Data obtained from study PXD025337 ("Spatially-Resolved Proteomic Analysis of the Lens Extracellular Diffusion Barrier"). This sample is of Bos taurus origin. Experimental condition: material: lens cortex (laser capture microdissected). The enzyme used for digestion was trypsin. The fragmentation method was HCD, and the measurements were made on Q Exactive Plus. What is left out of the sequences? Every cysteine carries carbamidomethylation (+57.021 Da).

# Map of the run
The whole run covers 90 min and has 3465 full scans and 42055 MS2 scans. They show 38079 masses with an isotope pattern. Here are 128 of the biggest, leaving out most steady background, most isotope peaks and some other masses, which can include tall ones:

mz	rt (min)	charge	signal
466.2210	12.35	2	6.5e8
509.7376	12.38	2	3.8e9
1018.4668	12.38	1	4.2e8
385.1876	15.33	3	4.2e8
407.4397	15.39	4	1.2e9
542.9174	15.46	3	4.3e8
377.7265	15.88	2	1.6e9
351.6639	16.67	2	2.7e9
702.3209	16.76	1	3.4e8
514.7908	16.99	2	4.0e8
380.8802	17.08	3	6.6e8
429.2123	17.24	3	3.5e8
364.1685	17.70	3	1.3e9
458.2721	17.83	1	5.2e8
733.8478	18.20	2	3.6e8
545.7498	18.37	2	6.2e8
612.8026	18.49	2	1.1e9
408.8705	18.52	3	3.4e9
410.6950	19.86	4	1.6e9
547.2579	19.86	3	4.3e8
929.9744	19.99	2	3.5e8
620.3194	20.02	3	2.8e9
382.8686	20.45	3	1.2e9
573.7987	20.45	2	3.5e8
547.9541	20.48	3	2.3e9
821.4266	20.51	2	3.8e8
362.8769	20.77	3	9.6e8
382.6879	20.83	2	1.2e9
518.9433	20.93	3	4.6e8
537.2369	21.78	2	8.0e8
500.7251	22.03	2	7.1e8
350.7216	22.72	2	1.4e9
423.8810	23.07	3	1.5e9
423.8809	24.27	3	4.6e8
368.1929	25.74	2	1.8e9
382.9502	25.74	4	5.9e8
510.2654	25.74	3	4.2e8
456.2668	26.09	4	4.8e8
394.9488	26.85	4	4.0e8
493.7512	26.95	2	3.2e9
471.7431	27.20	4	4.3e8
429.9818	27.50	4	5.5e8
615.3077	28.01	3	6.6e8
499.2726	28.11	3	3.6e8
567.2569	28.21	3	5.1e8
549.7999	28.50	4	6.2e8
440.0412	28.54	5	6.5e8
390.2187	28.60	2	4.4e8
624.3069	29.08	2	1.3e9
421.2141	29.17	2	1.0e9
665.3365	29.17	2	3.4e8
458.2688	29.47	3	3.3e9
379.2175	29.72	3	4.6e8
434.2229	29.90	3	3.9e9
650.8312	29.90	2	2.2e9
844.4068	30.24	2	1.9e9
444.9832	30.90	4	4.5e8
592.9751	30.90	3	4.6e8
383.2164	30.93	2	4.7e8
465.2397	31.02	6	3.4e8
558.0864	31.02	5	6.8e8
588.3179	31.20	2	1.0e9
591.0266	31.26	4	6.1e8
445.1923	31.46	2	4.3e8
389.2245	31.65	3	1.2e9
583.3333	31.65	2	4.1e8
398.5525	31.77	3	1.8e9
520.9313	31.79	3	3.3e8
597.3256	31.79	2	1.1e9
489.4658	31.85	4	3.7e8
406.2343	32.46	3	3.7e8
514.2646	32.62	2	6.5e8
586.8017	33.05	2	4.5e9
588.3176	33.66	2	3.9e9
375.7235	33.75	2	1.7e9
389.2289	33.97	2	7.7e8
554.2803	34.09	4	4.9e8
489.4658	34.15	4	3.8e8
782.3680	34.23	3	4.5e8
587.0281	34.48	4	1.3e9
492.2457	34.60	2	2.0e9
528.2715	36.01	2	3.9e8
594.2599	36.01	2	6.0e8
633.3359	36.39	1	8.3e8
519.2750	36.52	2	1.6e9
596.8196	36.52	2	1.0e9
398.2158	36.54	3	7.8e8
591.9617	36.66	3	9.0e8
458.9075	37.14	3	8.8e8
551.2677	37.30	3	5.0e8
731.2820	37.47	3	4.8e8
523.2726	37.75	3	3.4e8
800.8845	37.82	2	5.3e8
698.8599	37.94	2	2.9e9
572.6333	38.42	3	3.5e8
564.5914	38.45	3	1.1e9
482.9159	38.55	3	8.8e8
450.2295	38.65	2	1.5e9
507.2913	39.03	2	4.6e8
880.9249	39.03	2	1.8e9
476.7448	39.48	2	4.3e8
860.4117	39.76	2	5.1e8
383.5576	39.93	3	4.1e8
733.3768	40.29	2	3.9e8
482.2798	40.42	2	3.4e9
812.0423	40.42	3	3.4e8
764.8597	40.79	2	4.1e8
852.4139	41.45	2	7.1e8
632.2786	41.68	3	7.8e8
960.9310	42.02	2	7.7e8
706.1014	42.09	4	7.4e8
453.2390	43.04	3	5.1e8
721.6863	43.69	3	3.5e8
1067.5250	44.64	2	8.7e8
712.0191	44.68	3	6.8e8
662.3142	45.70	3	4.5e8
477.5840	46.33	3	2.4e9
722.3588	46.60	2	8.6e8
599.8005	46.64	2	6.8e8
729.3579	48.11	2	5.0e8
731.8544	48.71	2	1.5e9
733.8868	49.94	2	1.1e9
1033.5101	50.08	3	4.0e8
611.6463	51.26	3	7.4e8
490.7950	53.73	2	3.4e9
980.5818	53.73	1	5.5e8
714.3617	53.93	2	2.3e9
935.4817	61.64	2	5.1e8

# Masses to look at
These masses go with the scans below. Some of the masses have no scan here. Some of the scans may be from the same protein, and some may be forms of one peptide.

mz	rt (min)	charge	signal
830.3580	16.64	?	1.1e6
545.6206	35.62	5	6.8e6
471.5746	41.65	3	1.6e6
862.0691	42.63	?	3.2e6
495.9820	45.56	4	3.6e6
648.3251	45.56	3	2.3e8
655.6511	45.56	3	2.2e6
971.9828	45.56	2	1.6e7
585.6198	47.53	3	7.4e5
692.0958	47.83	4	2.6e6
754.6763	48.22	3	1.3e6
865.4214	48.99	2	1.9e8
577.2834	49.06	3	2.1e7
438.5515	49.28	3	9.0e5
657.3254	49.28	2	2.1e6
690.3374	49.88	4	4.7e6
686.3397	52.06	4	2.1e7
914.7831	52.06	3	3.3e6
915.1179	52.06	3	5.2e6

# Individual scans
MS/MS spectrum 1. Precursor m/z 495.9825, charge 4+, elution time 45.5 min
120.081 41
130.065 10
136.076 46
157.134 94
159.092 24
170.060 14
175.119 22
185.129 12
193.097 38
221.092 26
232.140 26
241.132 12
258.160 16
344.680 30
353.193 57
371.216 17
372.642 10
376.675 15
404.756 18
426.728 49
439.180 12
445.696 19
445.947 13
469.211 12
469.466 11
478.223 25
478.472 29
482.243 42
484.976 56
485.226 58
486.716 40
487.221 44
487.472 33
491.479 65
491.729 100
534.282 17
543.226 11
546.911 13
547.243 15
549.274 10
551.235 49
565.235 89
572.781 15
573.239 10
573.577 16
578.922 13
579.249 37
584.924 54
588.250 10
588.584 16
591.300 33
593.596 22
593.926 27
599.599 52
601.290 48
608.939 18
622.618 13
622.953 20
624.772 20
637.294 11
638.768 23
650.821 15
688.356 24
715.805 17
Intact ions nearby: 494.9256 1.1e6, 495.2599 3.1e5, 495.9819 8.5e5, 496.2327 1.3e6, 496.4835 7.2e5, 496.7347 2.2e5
Suggested sequence: not identified

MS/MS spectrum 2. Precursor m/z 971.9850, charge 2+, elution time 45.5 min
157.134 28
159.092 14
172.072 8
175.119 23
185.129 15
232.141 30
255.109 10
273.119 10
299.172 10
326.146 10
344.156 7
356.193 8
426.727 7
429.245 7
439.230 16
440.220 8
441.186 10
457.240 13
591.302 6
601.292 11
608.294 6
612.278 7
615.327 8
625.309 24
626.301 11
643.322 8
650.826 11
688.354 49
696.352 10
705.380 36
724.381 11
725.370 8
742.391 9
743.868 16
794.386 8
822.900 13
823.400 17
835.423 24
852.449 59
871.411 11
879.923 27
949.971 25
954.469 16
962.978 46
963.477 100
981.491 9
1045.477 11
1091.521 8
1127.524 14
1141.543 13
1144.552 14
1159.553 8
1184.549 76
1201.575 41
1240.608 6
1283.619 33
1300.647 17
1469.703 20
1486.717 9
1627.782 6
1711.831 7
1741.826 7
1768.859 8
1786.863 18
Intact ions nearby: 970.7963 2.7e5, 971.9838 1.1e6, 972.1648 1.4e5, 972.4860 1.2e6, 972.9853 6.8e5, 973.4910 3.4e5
Suggested sequence: AINGTWVGYEFPGYRGR (99%)
From: Beta-crystallin B3 (CRYBB3, P19141)
Assignments: 175.119 (y1) | 232.141 (y2) | 705.380 (y6) | 852.449 (y7) | 981.491 (y8) | 1144.552 (y9) | 1201.575 (y10) | 601.292 (y10++) | 1300.647 (y11) | 650.826 (y11++) | 1486.717 (y12) | 743.868 (y12++) | 794.386 (y13++) | 822.900 (y14++) | 879.923 (y15++) | 185.129 (b2) | 299.172 (b3) | 356.193 (b4) | 457.240 (b5) | 643.322 (b6) | 742.391 (b7) | 1091.521 (b10) | 1711.831 (b15) | 1768.859 (b16) | 591.302 (y5-NH3) | 688.354 (y6-NH3) | 835.423 (y7-NH3) | 1127.524 (y9-NH3) | 1184.549 (y10-NH3) | 1283.619 (y11-NH3) | 1469.703 (y12-NH3) | 871.411 (y15-NH3++) | 439.230 (b5-H2O) | 625.309 (b6-H2O) | 724.381 (b7-H2O) | 725.370 (b7-NH3) | 157.134 (a2) | 429.245 (a5) | 615.327 (a6) | 962.978 (parent-H2O++) | 963.477 (parent-NH3++) | 172.072 (int NG) | 255.109 (int NGT-H2O) | 273.119 (int NGT) | 159.092 (immonium W) | 823.400 (y14++ iso1)

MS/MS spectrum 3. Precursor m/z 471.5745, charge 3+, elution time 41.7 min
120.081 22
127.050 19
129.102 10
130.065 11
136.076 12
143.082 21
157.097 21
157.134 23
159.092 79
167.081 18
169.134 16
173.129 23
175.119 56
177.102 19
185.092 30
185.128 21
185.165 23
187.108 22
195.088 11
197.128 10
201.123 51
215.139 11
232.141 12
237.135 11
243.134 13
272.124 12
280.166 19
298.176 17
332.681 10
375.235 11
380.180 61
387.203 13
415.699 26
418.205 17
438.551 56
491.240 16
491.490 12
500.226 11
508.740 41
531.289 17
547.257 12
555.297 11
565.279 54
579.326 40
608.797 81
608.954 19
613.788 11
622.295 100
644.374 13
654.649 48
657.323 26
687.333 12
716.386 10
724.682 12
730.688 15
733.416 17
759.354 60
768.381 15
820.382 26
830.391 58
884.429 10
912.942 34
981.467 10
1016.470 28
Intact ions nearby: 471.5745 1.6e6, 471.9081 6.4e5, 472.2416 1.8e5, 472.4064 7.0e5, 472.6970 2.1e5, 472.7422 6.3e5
Suggested sequence: VPSLWAHGFQDR (99%)
From: Beta-crystallin B3 (CRYBB3, P19141)
Assignments: 175.119 (y1) | 418.205 (y3) | 565.279 (y4) | 622.295 (y5) | 759.354 (y6) | 380.180 (y6++) | 830.391 (y7) | 415.699 (y7++) | 1016.470 (y8) | 508.740 (y8++) | 608.797 (y10++) | 657.323 (y11++) | 438.551 (y11+++) | 197.128 (b2) | 547.257 (y4-H2O) | 500.226 (y8-NH3++) | 169.134 (a2) | 157.097 (int PS-CO) | 167.081 (int PS-H2O) | 173.129 (int SL-CO) | 185.092 (int PS) | 195.088 (int HG) | 201.123 (int SL) | 280.166 (int PSL-H2O) | 298.176 (int PSL) | 387.203 (int SLW) | 555.297 (int PSLWA) | 120.081 (immonium F) | 159.092 (immonium W)

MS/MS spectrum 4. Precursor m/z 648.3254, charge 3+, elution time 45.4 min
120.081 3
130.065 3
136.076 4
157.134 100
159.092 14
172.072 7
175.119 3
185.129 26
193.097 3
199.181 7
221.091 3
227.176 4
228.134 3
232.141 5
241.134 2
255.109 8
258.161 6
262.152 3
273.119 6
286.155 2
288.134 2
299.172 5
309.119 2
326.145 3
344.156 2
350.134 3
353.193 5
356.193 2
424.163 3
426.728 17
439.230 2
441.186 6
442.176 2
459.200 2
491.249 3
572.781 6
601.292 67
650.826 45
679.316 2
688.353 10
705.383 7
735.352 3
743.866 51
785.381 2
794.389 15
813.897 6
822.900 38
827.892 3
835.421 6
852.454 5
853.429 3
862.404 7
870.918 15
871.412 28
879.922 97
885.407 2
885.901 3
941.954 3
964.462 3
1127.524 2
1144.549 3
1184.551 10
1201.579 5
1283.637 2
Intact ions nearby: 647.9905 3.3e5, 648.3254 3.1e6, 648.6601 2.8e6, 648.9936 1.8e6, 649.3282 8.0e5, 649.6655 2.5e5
Same neutral mass as scan 2, at another charge and at about the same time. Recurring here: that scan's y9, y10, y10++, y11++, y12++, y13++, y14++ and y15++.
Suggested sequence: AINGTWVGYEFPGYRGR (99%)
From: Beta-crystallin B3 (CRYBB3, P19141)
Assignments: 175.119 (y1) | 232.141 (y2) | 705.383 (y6) | 353.193 (y6++) | 852.454 (y7) | 426.728 (y7++) | 491.249 (y8++) | 1144.549 (y9) | 572.781 (y9++) | 1201.579 (y10) | 601.292 (y10++) | 650.826 (y11++) | 743.866 (y12++) | 794.389 (y13++) | 822.900 (y14++) | 879.922 (y15++) | 185.129 (b2) | 299.172 (b3) | 356.193 (b4) | 688.353 (y6-NH3) | 835.421 (y7-NH3) | 964.462 (y8-NH3) | 1127.524 (y9-NH3) | 1184.551 (y10-NH3) | 735.352 (y12-NH3++) | 785.381 (y13-H2O++) | 813.897 (y14-H2O++) | 870.918 (y15-H2O++) | 871.412 (y15-NH3++) | 439.230 (b5-H2O) | 157.134 (a2) | 172.072 (int NG) | 193.097 (int GY-CO) | 221.091 (int GY) | 228.134 (int IN) | 255.109 (int NGT-H2O) | 258.161 (int WV-CO) | 273.119 (int NGT) | 286.155 (int WV) | 288.134 (int TW) | 350.134 (int GYE) | 459.200 (int NGTW) | 120.081 (immonium F) | 136.076 (immonium Y) | 159.092 (immonium W)

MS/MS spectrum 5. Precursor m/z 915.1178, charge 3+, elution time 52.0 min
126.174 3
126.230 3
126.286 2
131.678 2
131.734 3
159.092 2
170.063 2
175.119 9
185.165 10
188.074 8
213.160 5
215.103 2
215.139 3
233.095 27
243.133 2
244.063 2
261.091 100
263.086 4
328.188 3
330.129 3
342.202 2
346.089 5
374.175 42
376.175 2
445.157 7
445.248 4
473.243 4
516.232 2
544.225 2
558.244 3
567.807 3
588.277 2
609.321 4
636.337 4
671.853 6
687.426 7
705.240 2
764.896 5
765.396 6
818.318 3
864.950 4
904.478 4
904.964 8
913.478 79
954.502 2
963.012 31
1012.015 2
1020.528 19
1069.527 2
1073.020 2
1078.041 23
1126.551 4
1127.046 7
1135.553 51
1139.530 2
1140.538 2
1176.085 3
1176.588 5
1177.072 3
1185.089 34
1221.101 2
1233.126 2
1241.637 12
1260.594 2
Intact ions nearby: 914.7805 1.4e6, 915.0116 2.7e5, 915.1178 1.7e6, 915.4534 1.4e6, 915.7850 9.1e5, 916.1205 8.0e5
Suggested sequence: MEIVDDDVPSLWAHGFQDRVASVR with an M+1 precursor (99%)
From: Beta-crystallin B3 (CRYBB3, P19141)
Assignments: 175.119 (y1) | 687.426 (y6) | 567.807 (y10++) | 636.337 (y11++) | 671.853 (y12++) | 764.896 (y13++) | 864.950 (y15++) | 913.478 (y16++) | 963.012 (y17++) | 1020.528 (y18++) | 1078.041 (y19++) | 1135.553 (y20++) | 1185.089 (y21++) | 1241.637 (y22++) | 261.091 (b2) | 374.175 (b3) | 473.243 (b4) | 818.318 (b7) | 904.478 (y16-H2O++) | 904.964 (y16-NH3++) | 954.502 (y17-NH3++) | 1012.015 (y18-NH3++) | 1069.527 (y19-NH3++) | 1126.551 (y20-H2O++) | 1127.046 (y20-NH3++) | 1176.085 (y21-H2O++) | 1233.126 (y22-NH3++) | 233.095 (a2) | 445.248 (a4) | 185.165 (int IV-CO) | 213.160 (int IV) | 215.103 (int VD) | 215.139 (int EI-CO) | 243.133 (int EI) | 328.188 (int IVD) | 330.129 (int VDD) | 342.202 (int EIV) | 346.089 (int DDD) | 445.157 (int VDDD) | 159.092 (immonium W) | 765.396 (y13++ iso1) | 1176.588 (y21-H2O++ iso1)

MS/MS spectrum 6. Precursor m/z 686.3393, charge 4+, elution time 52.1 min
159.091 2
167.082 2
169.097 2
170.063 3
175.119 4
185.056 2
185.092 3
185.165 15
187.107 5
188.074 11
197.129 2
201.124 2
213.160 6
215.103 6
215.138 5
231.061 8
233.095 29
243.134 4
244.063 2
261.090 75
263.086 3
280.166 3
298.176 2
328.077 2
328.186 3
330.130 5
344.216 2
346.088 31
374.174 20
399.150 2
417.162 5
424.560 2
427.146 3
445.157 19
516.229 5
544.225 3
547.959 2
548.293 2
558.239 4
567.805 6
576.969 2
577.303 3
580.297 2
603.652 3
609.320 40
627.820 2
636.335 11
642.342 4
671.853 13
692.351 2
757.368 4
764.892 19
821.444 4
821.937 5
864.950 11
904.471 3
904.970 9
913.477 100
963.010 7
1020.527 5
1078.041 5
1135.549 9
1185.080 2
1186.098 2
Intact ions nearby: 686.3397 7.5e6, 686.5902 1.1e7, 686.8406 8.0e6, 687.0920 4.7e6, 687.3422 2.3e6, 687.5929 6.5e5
Suggested sequence: MEIVDDDVPSLWAHGFQDRVASVR (99%)
From: Beta-crystallin B3 (CRYBB3, P19141)
Assignments: 175.119 (y1) | 344.216 (y6++) | 567.805 (y10++) | 636.335 (y11++) | 424.560 (y11+++) | 671.853 (y12++) | 764.892 (y13++) | 547.959 (y14+++) | 864.950 (y15++) | 576.969 (y15+++) | 913.477 (y16++) | 609.320 (y16+++) | 963.010 (y17++) | 642.342 (y17+++) | 1020.527 (y18++) | 1078.041 (y19++) | 1135.549 (y20++) | 757.368 (y20+++) | 1185.080 (y21++) | 261.090 (b2) | 374.174 (b3) | 627.820 (y11-NH3++) | 904.471 (y16-H2O++) | 904.970 (y16-NH3++) | 233.095 (a2) | 167.082 (int PS-H2O) | 169.097 (int SV-H2O) | 185.092 (int PS) | 185.165 (int IV-CO) | 187.107 (int SV) | 197.129 (int VP) | 201.124 (int SL) | 213.160 (int IV) | 215.103 (int VD) | 215.138 (int EI-CO) | 231.061 (int DD) | 243.134 (int EI) | 280.166 (int PSL-H2O) | 298.176 (int PSL) | 328.186 (int IVD) | 330.130 (int VDD) | 346.088 (int DDD) | 445.157 (int VDDD) | 692.351 (int PSLWAH) | 159.091 (immonium W) | 548.293 (y14+++ iso1) | 577.303 (y15+++ iso1)

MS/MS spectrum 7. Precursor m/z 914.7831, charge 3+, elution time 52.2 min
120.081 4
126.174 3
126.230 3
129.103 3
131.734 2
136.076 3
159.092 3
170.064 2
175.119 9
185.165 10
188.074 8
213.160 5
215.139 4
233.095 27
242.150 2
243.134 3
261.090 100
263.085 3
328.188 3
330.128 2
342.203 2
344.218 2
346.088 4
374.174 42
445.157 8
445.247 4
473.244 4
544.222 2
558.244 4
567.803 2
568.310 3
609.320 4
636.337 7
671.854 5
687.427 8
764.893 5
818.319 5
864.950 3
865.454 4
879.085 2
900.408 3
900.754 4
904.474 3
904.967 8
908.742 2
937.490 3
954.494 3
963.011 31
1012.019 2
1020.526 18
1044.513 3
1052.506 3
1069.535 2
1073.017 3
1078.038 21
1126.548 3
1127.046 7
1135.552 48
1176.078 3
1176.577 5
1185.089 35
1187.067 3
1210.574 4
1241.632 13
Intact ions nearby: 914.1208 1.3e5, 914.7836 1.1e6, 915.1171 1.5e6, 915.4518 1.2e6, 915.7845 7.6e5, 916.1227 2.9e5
The same neutral mass as scan 6, at another charge and at about the same time. Shared peaks include that scan's y12++, y13++, y15++, y17++, y18++, y19++, y20++ and y21++.
Suggested sequence: MEIVDDDVPSLWAHGFQDRVASVR (99%)
From: Beta-crystallin B3 (CRYBB3, P19141)
Assignments: 175.119 (y1) | 687.427 (y6) | 344.218 (y6++) | 567.803 (y10++) | 636.337 (y11++) | 671.854 (y12++) | 764.893 (y13++) | 864.950 (y15++) | 963.011 (y17++) | 1020.526 (y18++) | 1078.038 (y19++) | 1135.552 (y20++) | 1185.089 (y21++) | 1241.632 (y22++) | 261.090 (b2) | 374.174 (b3) | 473.244 (b4) | 818.319 (b7) | 904.474 (y16-H2O++) | 904.967 (y16-NH3++) | 954.494 (y17-NH3++) | 1012.019 (y18-NH3++) | 1069.535 (y19-NH3++) | 1126.548 (y20-H2O++) | 1127.046 (y20-NH3++) | 1176.078 (y21-H2O++) | 1176.577 (y21-NH3++) | 233.095 (a2) | 445.247 (a4) | 185.165 (int IV-CO) | 213.160 (int IV) | 215.139 (int EI-CO) | 243.134 (int EI) | 328.188 (int IVD) | 330.128 (int VDD) | 342.203 (int EIV) | 346.088 (int DDD) | 445.157 (int VDDD) | 120.081 (immonium F) | 159.092 (immonium W) | 568.310 (y10++ iso1) | 865.454 (y15++ iso1)

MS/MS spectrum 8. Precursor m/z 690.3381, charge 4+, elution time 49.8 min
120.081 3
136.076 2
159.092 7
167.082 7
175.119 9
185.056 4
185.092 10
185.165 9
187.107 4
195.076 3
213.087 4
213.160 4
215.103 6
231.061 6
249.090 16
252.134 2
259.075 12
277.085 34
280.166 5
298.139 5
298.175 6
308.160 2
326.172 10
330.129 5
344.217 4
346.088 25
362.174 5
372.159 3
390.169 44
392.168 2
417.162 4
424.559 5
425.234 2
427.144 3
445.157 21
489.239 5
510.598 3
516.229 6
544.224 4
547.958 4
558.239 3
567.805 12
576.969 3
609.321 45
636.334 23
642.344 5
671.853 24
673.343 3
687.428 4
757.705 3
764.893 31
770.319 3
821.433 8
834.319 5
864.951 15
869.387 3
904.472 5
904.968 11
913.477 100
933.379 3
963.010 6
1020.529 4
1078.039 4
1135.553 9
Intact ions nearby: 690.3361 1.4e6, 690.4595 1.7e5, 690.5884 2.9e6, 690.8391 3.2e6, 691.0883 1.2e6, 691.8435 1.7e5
Compared with scan 6, this peptide measures about 16.00 Da heavier. The peaks in common include scan 6's y15+++, y16++, y16+++, y17++, y17+++, y18++, y19++ and y20++. Moved by the same mass: that scan's b2 to 277.085, b3 to 390.169.
Suggested sequence: M[+15.9949]EIVDDDVPSLWAHGFQDRVASVR (99%)
From: Beta-crystallin B3 (CRYBB3, P19141)
Assignments: 175.119 (y1) | 687.428 (y6) | 344.217 (y6++) | 567.805 (y10++) | 636.334 (y11++) | 424.559 (y11+++) | 671.853 (y12++) | 764.893 (y13++) | 821.433 (y14++) | 547.958 (y14+++) | 864.951 (y15++) | 576.969 (y15+++) | 913.477 (y16++) | 609.321 (y16+++) | 963.010 (y17++) | 642.344 (y17+++) | 1020.529 (y18++) | 1078.039 (y19++) | 1135.553 (y20++) | 277.085 (b2) | 390.169 (b3) | 489.239 (b4) | 834.319 (b7) | 933.379 (b8) | 904.472 (y16-H2O++) | 904.968 (y16-NH3++) | 213.087 (b2-CH4SO) | 259.075 (b2-H2O) | 326.172 (b3-CH4SO) | 372.159 (b3-H2O) | 770.319 (b7-CH4SO) | 869.387 (b8-CH4SO) | 249.090 (a2) | 362.174 (a3) | 167.082 (int PS-H2O) | 185.092 (int PS) | 185.165 (int IV-CO) | 187.107 (int SV) | 213.160 (int IV) | 215.103 (int VD) | 231.061 (int DD) | 280.166 (int PSL-H2O) | 298.175 (int PSL) | 330.129 (int VDD) | 346.088 (int DDD) | 445.157 (int VDDD) | 120.081 (immonium F) | 159.092 (immonium W)

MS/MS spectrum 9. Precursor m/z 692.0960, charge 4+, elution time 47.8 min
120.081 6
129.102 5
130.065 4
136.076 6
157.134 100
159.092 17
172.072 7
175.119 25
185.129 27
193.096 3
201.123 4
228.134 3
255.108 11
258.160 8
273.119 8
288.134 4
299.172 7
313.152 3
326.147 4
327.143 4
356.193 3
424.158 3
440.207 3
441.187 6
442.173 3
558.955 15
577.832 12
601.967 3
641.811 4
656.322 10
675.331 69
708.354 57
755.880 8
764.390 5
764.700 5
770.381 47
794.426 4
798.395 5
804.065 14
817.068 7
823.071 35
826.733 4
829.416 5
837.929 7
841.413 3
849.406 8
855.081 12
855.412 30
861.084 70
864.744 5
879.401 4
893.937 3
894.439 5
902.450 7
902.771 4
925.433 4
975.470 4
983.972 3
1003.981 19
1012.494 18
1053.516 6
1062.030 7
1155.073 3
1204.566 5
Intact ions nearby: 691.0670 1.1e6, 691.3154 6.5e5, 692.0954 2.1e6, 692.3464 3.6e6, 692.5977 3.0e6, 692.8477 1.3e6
Compared with scan 2, the neutral mass is about 822.40 Da heavier. Shared peaks include that scan's b2, b3, b4 and y1. Shifted by that mass, divided by the ion's charge: scan 2's y10++ to 1012.494 (y16++ here), y11++ to 1062.030 (y17++ here), y12++ to 1155.073 (y18++ here).
Suggested sequence: AINGTWVGYEFPGYRGRQYVFER (99%)
From: Beta-crystallin B3 (CRYBB3, P19141)
Assignments: 175.119 (y1) | 841.413 (y6) | 764.390 (y12++) | 837.929 (y13++) | 558.955 (y13+++) | 902.450 (y14++) | 601.967 (y14+++) | 656.322 (y15+++) | 1012.494 (y16++) | 675.331 (y16+++) | 1062.030 (y17++) | 708.354 (y17+++) | 1155.073 (y18++) | 770.381 (y18+++) | 804.065 (y19+++) | 823.071 (y20+++) | 861.084 (y21+++) | 185.129 (b2) | 299.172 (b3) | 356.193 (b4) | 755.880 (y12-NH3++) | 829.416 (y13-NH3++) | 893.937 (y14-NH3++) | 975.470 (y15-NH3++) | 1003.981 (y16-NH3++) | 1053.516 (y17-NH3++) | 157.134 (a2) | 172.072 (int NG) | 228.134 (int IN) | 255.108 (int NGT-H2O) | 273.119 (int NGT) | 288.134 (int TW) | 120.081 (immonium F) | 136.076 (immonium Y) | 159.092 (immonium W) | 894.439 (y14-NH3++ iso1)

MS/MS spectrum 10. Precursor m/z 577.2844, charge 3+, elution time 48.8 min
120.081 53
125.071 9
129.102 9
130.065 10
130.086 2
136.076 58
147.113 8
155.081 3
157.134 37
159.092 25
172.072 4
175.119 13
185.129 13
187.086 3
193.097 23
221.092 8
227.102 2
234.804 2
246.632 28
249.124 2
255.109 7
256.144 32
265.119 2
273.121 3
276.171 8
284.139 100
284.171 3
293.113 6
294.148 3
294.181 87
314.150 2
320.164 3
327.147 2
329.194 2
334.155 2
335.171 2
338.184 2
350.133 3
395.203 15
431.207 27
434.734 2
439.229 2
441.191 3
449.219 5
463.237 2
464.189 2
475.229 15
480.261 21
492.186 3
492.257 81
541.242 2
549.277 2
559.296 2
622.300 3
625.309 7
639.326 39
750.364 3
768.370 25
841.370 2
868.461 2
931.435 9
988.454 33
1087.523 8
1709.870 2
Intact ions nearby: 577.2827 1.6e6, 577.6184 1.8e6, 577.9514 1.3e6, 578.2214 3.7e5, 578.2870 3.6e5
Compared with scan 4, the neutral mass is about 213.12 Da lighter. Shared peaks include scan 4's b2 and y1. Moved by the same mass, divided by the ion's charge: scan 4's y6 to 492.257 (y4 here), y6++ to 246.632 (y4++ here), y7 to 639.326 (y5 here), y7++ to 320.164 (y5++ here), y9 to 931.435 (y7 here).
Suggested sequence: AINGTWVGYEFPGYR (99%)
From: Beta-crystallin B3 (CRYBB3, P19141)
Assignments: 175.119 (y1) | 338.184 (y2) | 395.203 (y3) | 492.257 (y4) | 246.632 (y4++) | 639.326 (y5) | 320.164 (y5++) | 768.370 (y6) | 931.435 (y7) | 988.454 (y8) | 1087.523 (y9) | 185.129 (b2) | 475.229 (y4-NH3) | 622.300 (y5-NH3) | 750.364 (y6-H2O) | 439.229 (b5-H2O) | 625.309 (b6-H2O) | 157.134 (a2) | 155.081 (int PG) | 172.072 (int NG) | 193.097 (int GY-CO) | 221.092 (int GY) | 255.109 (int NGT-H2O) | 265.119 (int YE-CO) | 273.121 (int NGT) | 293.113 (int YE) | 350.133 (int GYE) | 120.081 (immonium F) | 136.076 (immonium Y) | 159.092 (immonium W)

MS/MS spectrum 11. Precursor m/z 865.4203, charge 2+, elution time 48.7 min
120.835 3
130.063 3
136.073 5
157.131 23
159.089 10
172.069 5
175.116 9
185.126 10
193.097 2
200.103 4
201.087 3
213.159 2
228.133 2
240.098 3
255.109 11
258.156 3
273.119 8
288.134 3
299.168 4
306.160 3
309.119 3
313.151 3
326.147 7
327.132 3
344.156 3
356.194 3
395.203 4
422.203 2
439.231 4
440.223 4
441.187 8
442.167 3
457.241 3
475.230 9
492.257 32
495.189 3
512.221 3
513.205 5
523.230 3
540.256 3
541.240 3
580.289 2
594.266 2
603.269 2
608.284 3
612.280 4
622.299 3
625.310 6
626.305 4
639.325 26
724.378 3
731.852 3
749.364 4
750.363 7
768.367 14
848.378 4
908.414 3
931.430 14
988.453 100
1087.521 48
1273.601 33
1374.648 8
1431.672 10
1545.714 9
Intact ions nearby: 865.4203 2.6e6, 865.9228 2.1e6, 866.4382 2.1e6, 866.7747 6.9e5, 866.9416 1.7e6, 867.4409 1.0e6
The same neutral mass as scan 10, in a different charge state and at about the same time. Shared peaks include scan 10's y1, y3, y4, y5, y6, y7, y8 and y9.
Suggested sequence: AINGTWVGYEFPGYR (99%)
From: Beta-crystallin B3 (CRYBB3, P19141)
Assignments: 175.116 (y1) | 395.203 (y3) | 492.257 (y4) | 639.325 (y5) | 768.367 (y6) | 931.430 (y7) | 988.453 (y8) | 1087.521 (y9) | 1273.601 (y10) | 1374.648 (y11) | 1431.672 (y12) | 1545.714 (y13) | 185.126 (b2) | 299.168 (b3) | 356.194 (b4) | 457.241 (b5) | 475.230 (y4-NH3) | 622.299 (y5-NH3) | 750.363 (y6-H2O) | 439.231 (b5-H2O) | 625.310 (b6-H2O) | 724.378 (b7-H2O) | 157.131 (a2) | 228.133 (int IN) | 255.109 (int NGT-H2O) | 273.119 (int NGT) | 288.134 (int TW) | 136.073 (immonium Y) | 159.089 (immonium W)

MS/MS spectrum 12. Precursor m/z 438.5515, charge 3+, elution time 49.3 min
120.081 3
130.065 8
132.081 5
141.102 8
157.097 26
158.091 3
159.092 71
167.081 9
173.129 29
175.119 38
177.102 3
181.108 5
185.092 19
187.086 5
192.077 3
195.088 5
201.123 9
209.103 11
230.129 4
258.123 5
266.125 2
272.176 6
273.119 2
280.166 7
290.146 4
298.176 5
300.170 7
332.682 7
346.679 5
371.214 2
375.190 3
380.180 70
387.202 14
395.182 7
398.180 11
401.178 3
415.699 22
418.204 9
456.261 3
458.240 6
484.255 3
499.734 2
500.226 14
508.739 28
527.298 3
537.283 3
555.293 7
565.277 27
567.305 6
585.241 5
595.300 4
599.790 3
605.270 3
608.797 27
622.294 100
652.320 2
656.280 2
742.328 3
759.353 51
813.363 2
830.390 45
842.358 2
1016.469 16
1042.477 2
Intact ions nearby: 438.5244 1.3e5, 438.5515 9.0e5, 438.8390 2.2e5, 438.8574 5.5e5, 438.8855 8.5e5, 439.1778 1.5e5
Against scan 3, this peptide measures about 99.07 Da lighter. Shared peaks include scan 3's y5, y6, y6++, y7, y7++, y8, y8++ and y10++.
Suggested sequence: PSLWAHGFQDR (99%)
From: Beta-crystallin B3 (CRYBB3, P19141)
Assignments: 175.119 (y1) | 290.146 (y2) | 418.204 (y3) | 565.277 (y4) | 622.294 (y5) | 759.353 (y6) | 380.180 (y6++) | 830.390 (y7) | 415.699 (y7++) | 1016.469 (y8) | 508.739 (y8++) | 608.797 (y10++) | 185.092 (b2) | 298.176 (b3) | 484.255 (b4) | 555.293 (b5) | 346.679 (b6++) | 375.190 (b7++) | 158.091 (y1-NH3) | 273.119 (y2-NH3) | 401.178 (y3-NH3) | 605.270 (y5-NH3) | 742.328 (y6-NH3) | 813.363 (y7-NH3) | 499.734 (y8-H2O++) | 500.226 (y8-NH3++) | 599.790 (y10-H2O++) | 167.081 (b2-H2O) | 280.166 (b3-H2O) | 537.283 (b5-H2O) | 157.097 (a2) | 456.261 (a4) | 527.298 (a5) | 173.129 (int SL-CO) | 181.108 (int AH-CO) | 195.088 (int HG) | 201.123 (int SL) | 209.103 (int AH) | 230.129 (int WA-CO) | 258.123 (int WA) | 266.125 (int AHG) | 272.176 (int LW-CO) | 300.170 (int LW) | 387.202 (int SLW) | 395.182 (int WAH) | 458.240 (int SLWA) | 120.081 (immonium F) | 159.092 (immonium W)

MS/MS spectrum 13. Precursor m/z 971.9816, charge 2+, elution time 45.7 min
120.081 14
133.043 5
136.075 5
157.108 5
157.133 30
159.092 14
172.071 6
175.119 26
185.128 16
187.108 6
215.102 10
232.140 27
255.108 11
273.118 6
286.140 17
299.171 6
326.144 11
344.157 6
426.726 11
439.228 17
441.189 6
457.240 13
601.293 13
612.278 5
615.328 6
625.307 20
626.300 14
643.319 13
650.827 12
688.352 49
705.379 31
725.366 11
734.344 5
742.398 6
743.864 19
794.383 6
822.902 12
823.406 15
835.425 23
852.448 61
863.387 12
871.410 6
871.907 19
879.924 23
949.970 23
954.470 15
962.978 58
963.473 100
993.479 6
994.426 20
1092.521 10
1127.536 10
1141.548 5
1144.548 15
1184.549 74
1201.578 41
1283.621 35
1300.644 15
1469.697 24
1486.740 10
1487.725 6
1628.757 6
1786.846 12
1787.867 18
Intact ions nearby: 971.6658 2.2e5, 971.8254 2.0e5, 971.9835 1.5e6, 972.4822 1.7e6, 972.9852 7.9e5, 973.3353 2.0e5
Same neutral mass as scan 4, in a different charge state and at about the same time. The peaks in common include that scan's y9, y10, y10++, y11++, y12++, y13++, y14++ and y15++.
Suggested sequence: AINGTWVGYEFPGYRGR (99%)
From: Beta-crystallin B3 (CRYBB3, P19141)
Assignments: 175.119 (y1) | 232.140 (y2) | 705.379 (y6) | 852.448 (y7) | 1144.548 (y9) | 1201.578 (y10) | 601.293 (y10++) | 1300.644 (y11) | 650.827 (y11++) | 1486.740 (y12) | 743.864 (y12++) | 794.383 (y13++) | 822.902 (y14++) | 879.924 (y15++) | 185.128 (b2) | 299.171 (b3) | 457.240 (b5) | 643.319 (b6) | 742.398 (b7) | 157.108 (y1-H2O) | 688.352 (y6-NH3) | 835.425 (y7-NH3) | 1127.536 (y9-NH3) | 1184.549 (y10-NH3) | 1283.621 (y11-NH3) | 1469.697 (y12-NH3) | 871.410 (y15-NH3++) | 439.228 (b5-H2O) | 625.307 (b6-H2O) | 626.300 (b6-NH3) | 725.366 (b7-NH3) | 157.133 (a2) | 615.328 (a6) | 962.978 (parent-H2O++) | 963.473 (parent-NH3++) | 172.071 (int NG) | 255.108 (int NGT-H2O) | 273.118 (int NGT) | 120.081 (immonium F) | 136.075 (immonium Y) | 159.092 (immonium W) | 823.406 (y14++ iso1)

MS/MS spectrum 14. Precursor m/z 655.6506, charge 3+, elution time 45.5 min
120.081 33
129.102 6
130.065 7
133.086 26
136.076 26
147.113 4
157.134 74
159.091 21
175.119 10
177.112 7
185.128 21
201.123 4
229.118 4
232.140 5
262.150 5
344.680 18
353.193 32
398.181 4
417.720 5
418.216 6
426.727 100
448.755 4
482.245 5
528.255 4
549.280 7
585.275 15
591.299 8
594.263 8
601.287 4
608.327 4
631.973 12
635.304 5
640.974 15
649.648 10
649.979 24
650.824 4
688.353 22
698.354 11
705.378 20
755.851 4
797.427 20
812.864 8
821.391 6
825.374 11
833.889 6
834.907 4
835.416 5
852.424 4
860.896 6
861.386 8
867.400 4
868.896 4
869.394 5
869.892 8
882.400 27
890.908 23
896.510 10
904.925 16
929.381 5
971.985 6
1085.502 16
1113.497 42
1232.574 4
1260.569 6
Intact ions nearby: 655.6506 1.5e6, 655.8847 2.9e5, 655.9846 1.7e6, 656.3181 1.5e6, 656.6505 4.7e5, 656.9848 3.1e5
Suggested sequence: no reliable match

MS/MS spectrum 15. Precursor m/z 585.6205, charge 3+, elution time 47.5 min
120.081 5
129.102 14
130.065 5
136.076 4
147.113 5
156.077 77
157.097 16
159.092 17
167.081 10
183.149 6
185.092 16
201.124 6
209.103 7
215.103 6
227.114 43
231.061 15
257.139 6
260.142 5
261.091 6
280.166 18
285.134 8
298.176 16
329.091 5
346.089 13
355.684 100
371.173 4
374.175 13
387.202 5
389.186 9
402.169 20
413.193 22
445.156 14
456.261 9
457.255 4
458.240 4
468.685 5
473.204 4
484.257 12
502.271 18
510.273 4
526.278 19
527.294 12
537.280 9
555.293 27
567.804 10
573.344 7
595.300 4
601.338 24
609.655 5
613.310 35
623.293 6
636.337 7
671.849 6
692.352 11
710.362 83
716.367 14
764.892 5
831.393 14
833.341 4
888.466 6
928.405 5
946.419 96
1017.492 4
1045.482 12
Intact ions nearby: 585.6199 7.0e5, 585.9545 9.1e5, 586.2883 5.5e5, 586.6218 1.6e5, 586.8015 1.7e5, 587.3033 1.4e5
Suggested sequence: KMEIVDDDVPSLWAH (99%)
From: Beta-crystallin B3 (CRYBB3, P19141)
Assignments: 156.077 (y1) | 227.114 (y2) | 413.193 (y3) | 526.278 (y4) | 613.310 (y5) | 710.362 (y6) | 355.684 (y6++) | 260.142 (b2) | 389.186 (b3) | 502.271 (b4) | 601.338 (b5) | 716.367 (b6) | 831.393 (b7) | 946.419 (b8) | 1045.482 (b9) | 209.103 (y2-H2O) | 595.300 (y5-H2O) | 692.352 (y6-H2O) | 371.173 (b3-H2O) | 484.257 (b4-H2O) | 928.405 (b8-H2O) | 573.344 (a5) | 1017.492 (a9) | 157.097 (int PS-CO) | 167.081 (int PS-H2O) | 185.092 (int PS) | 201.124 (int SL) | 215.103 (int VD) | 231.061 (int DD) | 261.091 (int ME) | 280.166 (int PSL-H2O) | 298.176 (int PSL) | 346.089 (int DDD) | 374.175 (int MEI) | 387.202 (int SLW) | 445.156 (int VDDD) | 458.240 (int SLWA) | 555.293 (int PSLWA) | 159.092 (immonium W)

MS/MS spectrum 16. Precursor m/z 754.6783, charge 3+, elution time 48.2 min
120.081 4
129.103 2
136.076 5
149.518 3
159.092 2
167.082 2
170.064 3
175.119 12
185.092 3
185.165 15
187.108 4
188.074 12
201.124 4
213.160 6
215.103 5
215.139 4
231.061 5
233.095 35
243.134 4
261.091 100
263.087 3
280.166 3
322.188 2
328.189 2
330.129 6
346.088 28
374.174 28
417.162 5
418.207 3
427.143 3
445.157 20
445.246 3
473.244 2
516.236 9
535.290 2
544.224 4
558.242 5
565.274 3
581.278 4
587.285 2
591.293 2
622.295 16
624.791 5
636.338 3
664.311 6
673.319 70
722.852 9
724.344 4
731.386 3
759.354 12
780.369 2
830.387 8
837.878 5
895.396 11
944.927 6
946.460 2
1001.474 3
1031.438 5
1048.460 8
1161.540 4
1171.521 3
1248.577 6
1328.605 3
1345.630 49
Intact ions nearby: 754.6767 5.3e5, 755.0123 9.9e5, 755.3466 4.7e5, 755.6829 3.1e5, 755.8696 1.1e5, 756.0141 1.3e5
Against scan 7, this peptide measures about 480.31 Da lighter. The peaks in common include that scan's b2, b3, b4 and y1. Moved by the same mass, divided by the ion's charge: scan 7's y15++ to 624.791 (y10++ here), y17++ to 722.852 (y12++ here), y18++ to 780.369 (y13++ here), y19++ to 837.878 (y14++ here), y20++ to 895.396 (y15++ here).
Suggested sequence: MEIVDDDVPSLW[+31.9898]AHGFQDR (90%)
From: Beta-crystallin B3 (CRYBB3, P19141)
Assignments: 175.119 (y1) | 418.207 (y3) | 565.274 (y4) | 622.295 (y5) | 759.354 (y6) | 830.387 (y7) | 1048.460 (y8) | 1161.540 (y9) | 581.278 (y9++) | 1248.577 (y10) | 624.791 (y10++) | 1345.630 (y11) | 673.319 (y11++) | 722.852 (y12++) | 780.369 (y13++) | 837.878 (y14++) | 895.396 (y15++) | 944.927 (y16++) | 1001.474 (y17++) | 261.091 (b2) | 374.174 (b3) | 473.244 (b4) | 1031.438 (y8-NH3) | 1328.605 (y11-NH3) | 664.311 (y11-H2O++) | 233.095 (a2) | 445.246 (a4) | 167.082 (int PS-H2O) | 185.092 (int PS) | 185.165 (int IV-CO) | 187.108 (int VD-CO) | 201.124 (int SL) | 213.160 (int IV) | 215.103 (int VD) | 215.139 (int EI-CO) | 231.061 (int DD) | 243.134 (int EI) | 328.189 (int IVD) | 330.129 (int VDD) | 346.088 (int DDD) | 445.157 (int VDDD) | 587.285 (int PSLW[+31.9898]A) | 724.344 (int PSLW[+31.9898]AH) | 120.081 (immonium F) | 159.092 (immonium W)

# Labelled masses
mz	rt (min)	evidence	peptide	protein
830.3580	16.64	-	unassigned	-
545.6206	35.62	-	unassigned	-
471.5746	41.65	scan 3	VPSLWAHGFQDR	CRYBB3
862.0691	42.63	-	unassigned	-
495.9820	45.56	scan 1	unassigned	-
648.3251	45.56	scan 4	AINGTWVGYEFPGYRGR	CRYBB3
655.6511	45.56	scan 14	unassigned	-
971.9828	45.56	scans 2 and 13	AINGTWVGYEFPGYRGR	CRYBB3
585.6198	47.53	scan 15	KMEIVDDDVPSLWAH	CRYBB3
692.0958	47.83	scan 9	AINGTWVGYEFPGYRGRQYVFER	CRYBB3
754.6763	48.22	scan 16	MEIVDDDVPSLW[+31.9898]AHGFQDR	CRYBB3
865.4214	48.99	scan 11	AINGTWVGYEFPGYR	CRYBB3
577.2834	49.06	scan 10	AINGTWVGYEFPGYR	CRYBB3
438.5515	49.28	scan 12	PSLWAHGFQDR	CRYBB3
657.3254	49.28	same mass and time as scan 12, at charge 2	PSLWAHGFQDR	CRYBB3
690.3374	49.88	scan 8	M[+15.9949]EIVDDDVPSLWAHGFQDRVASVR	CRYBB3
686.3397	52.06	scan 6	MEIVDDDVPSLWAHGFQDRVASVR	CRYBB3
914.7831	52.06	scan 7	MEIVDDDVPSLWAHGFQDRVASVR	CRYBB3
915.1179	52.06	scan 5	MEIVDDDVPSLWAHGFQDRVASVR with an M+1 precursor	CRYBB3

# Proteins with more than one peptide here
- Scans 2, 3, 4, 5, 6, 7, 8, 9, 10, 11, 12, 13, 15 and 16: 8 peptides of Beta-crystallin B3 (CRYBB3, P19141). These scans cover residues 128-175 of its 211 residues.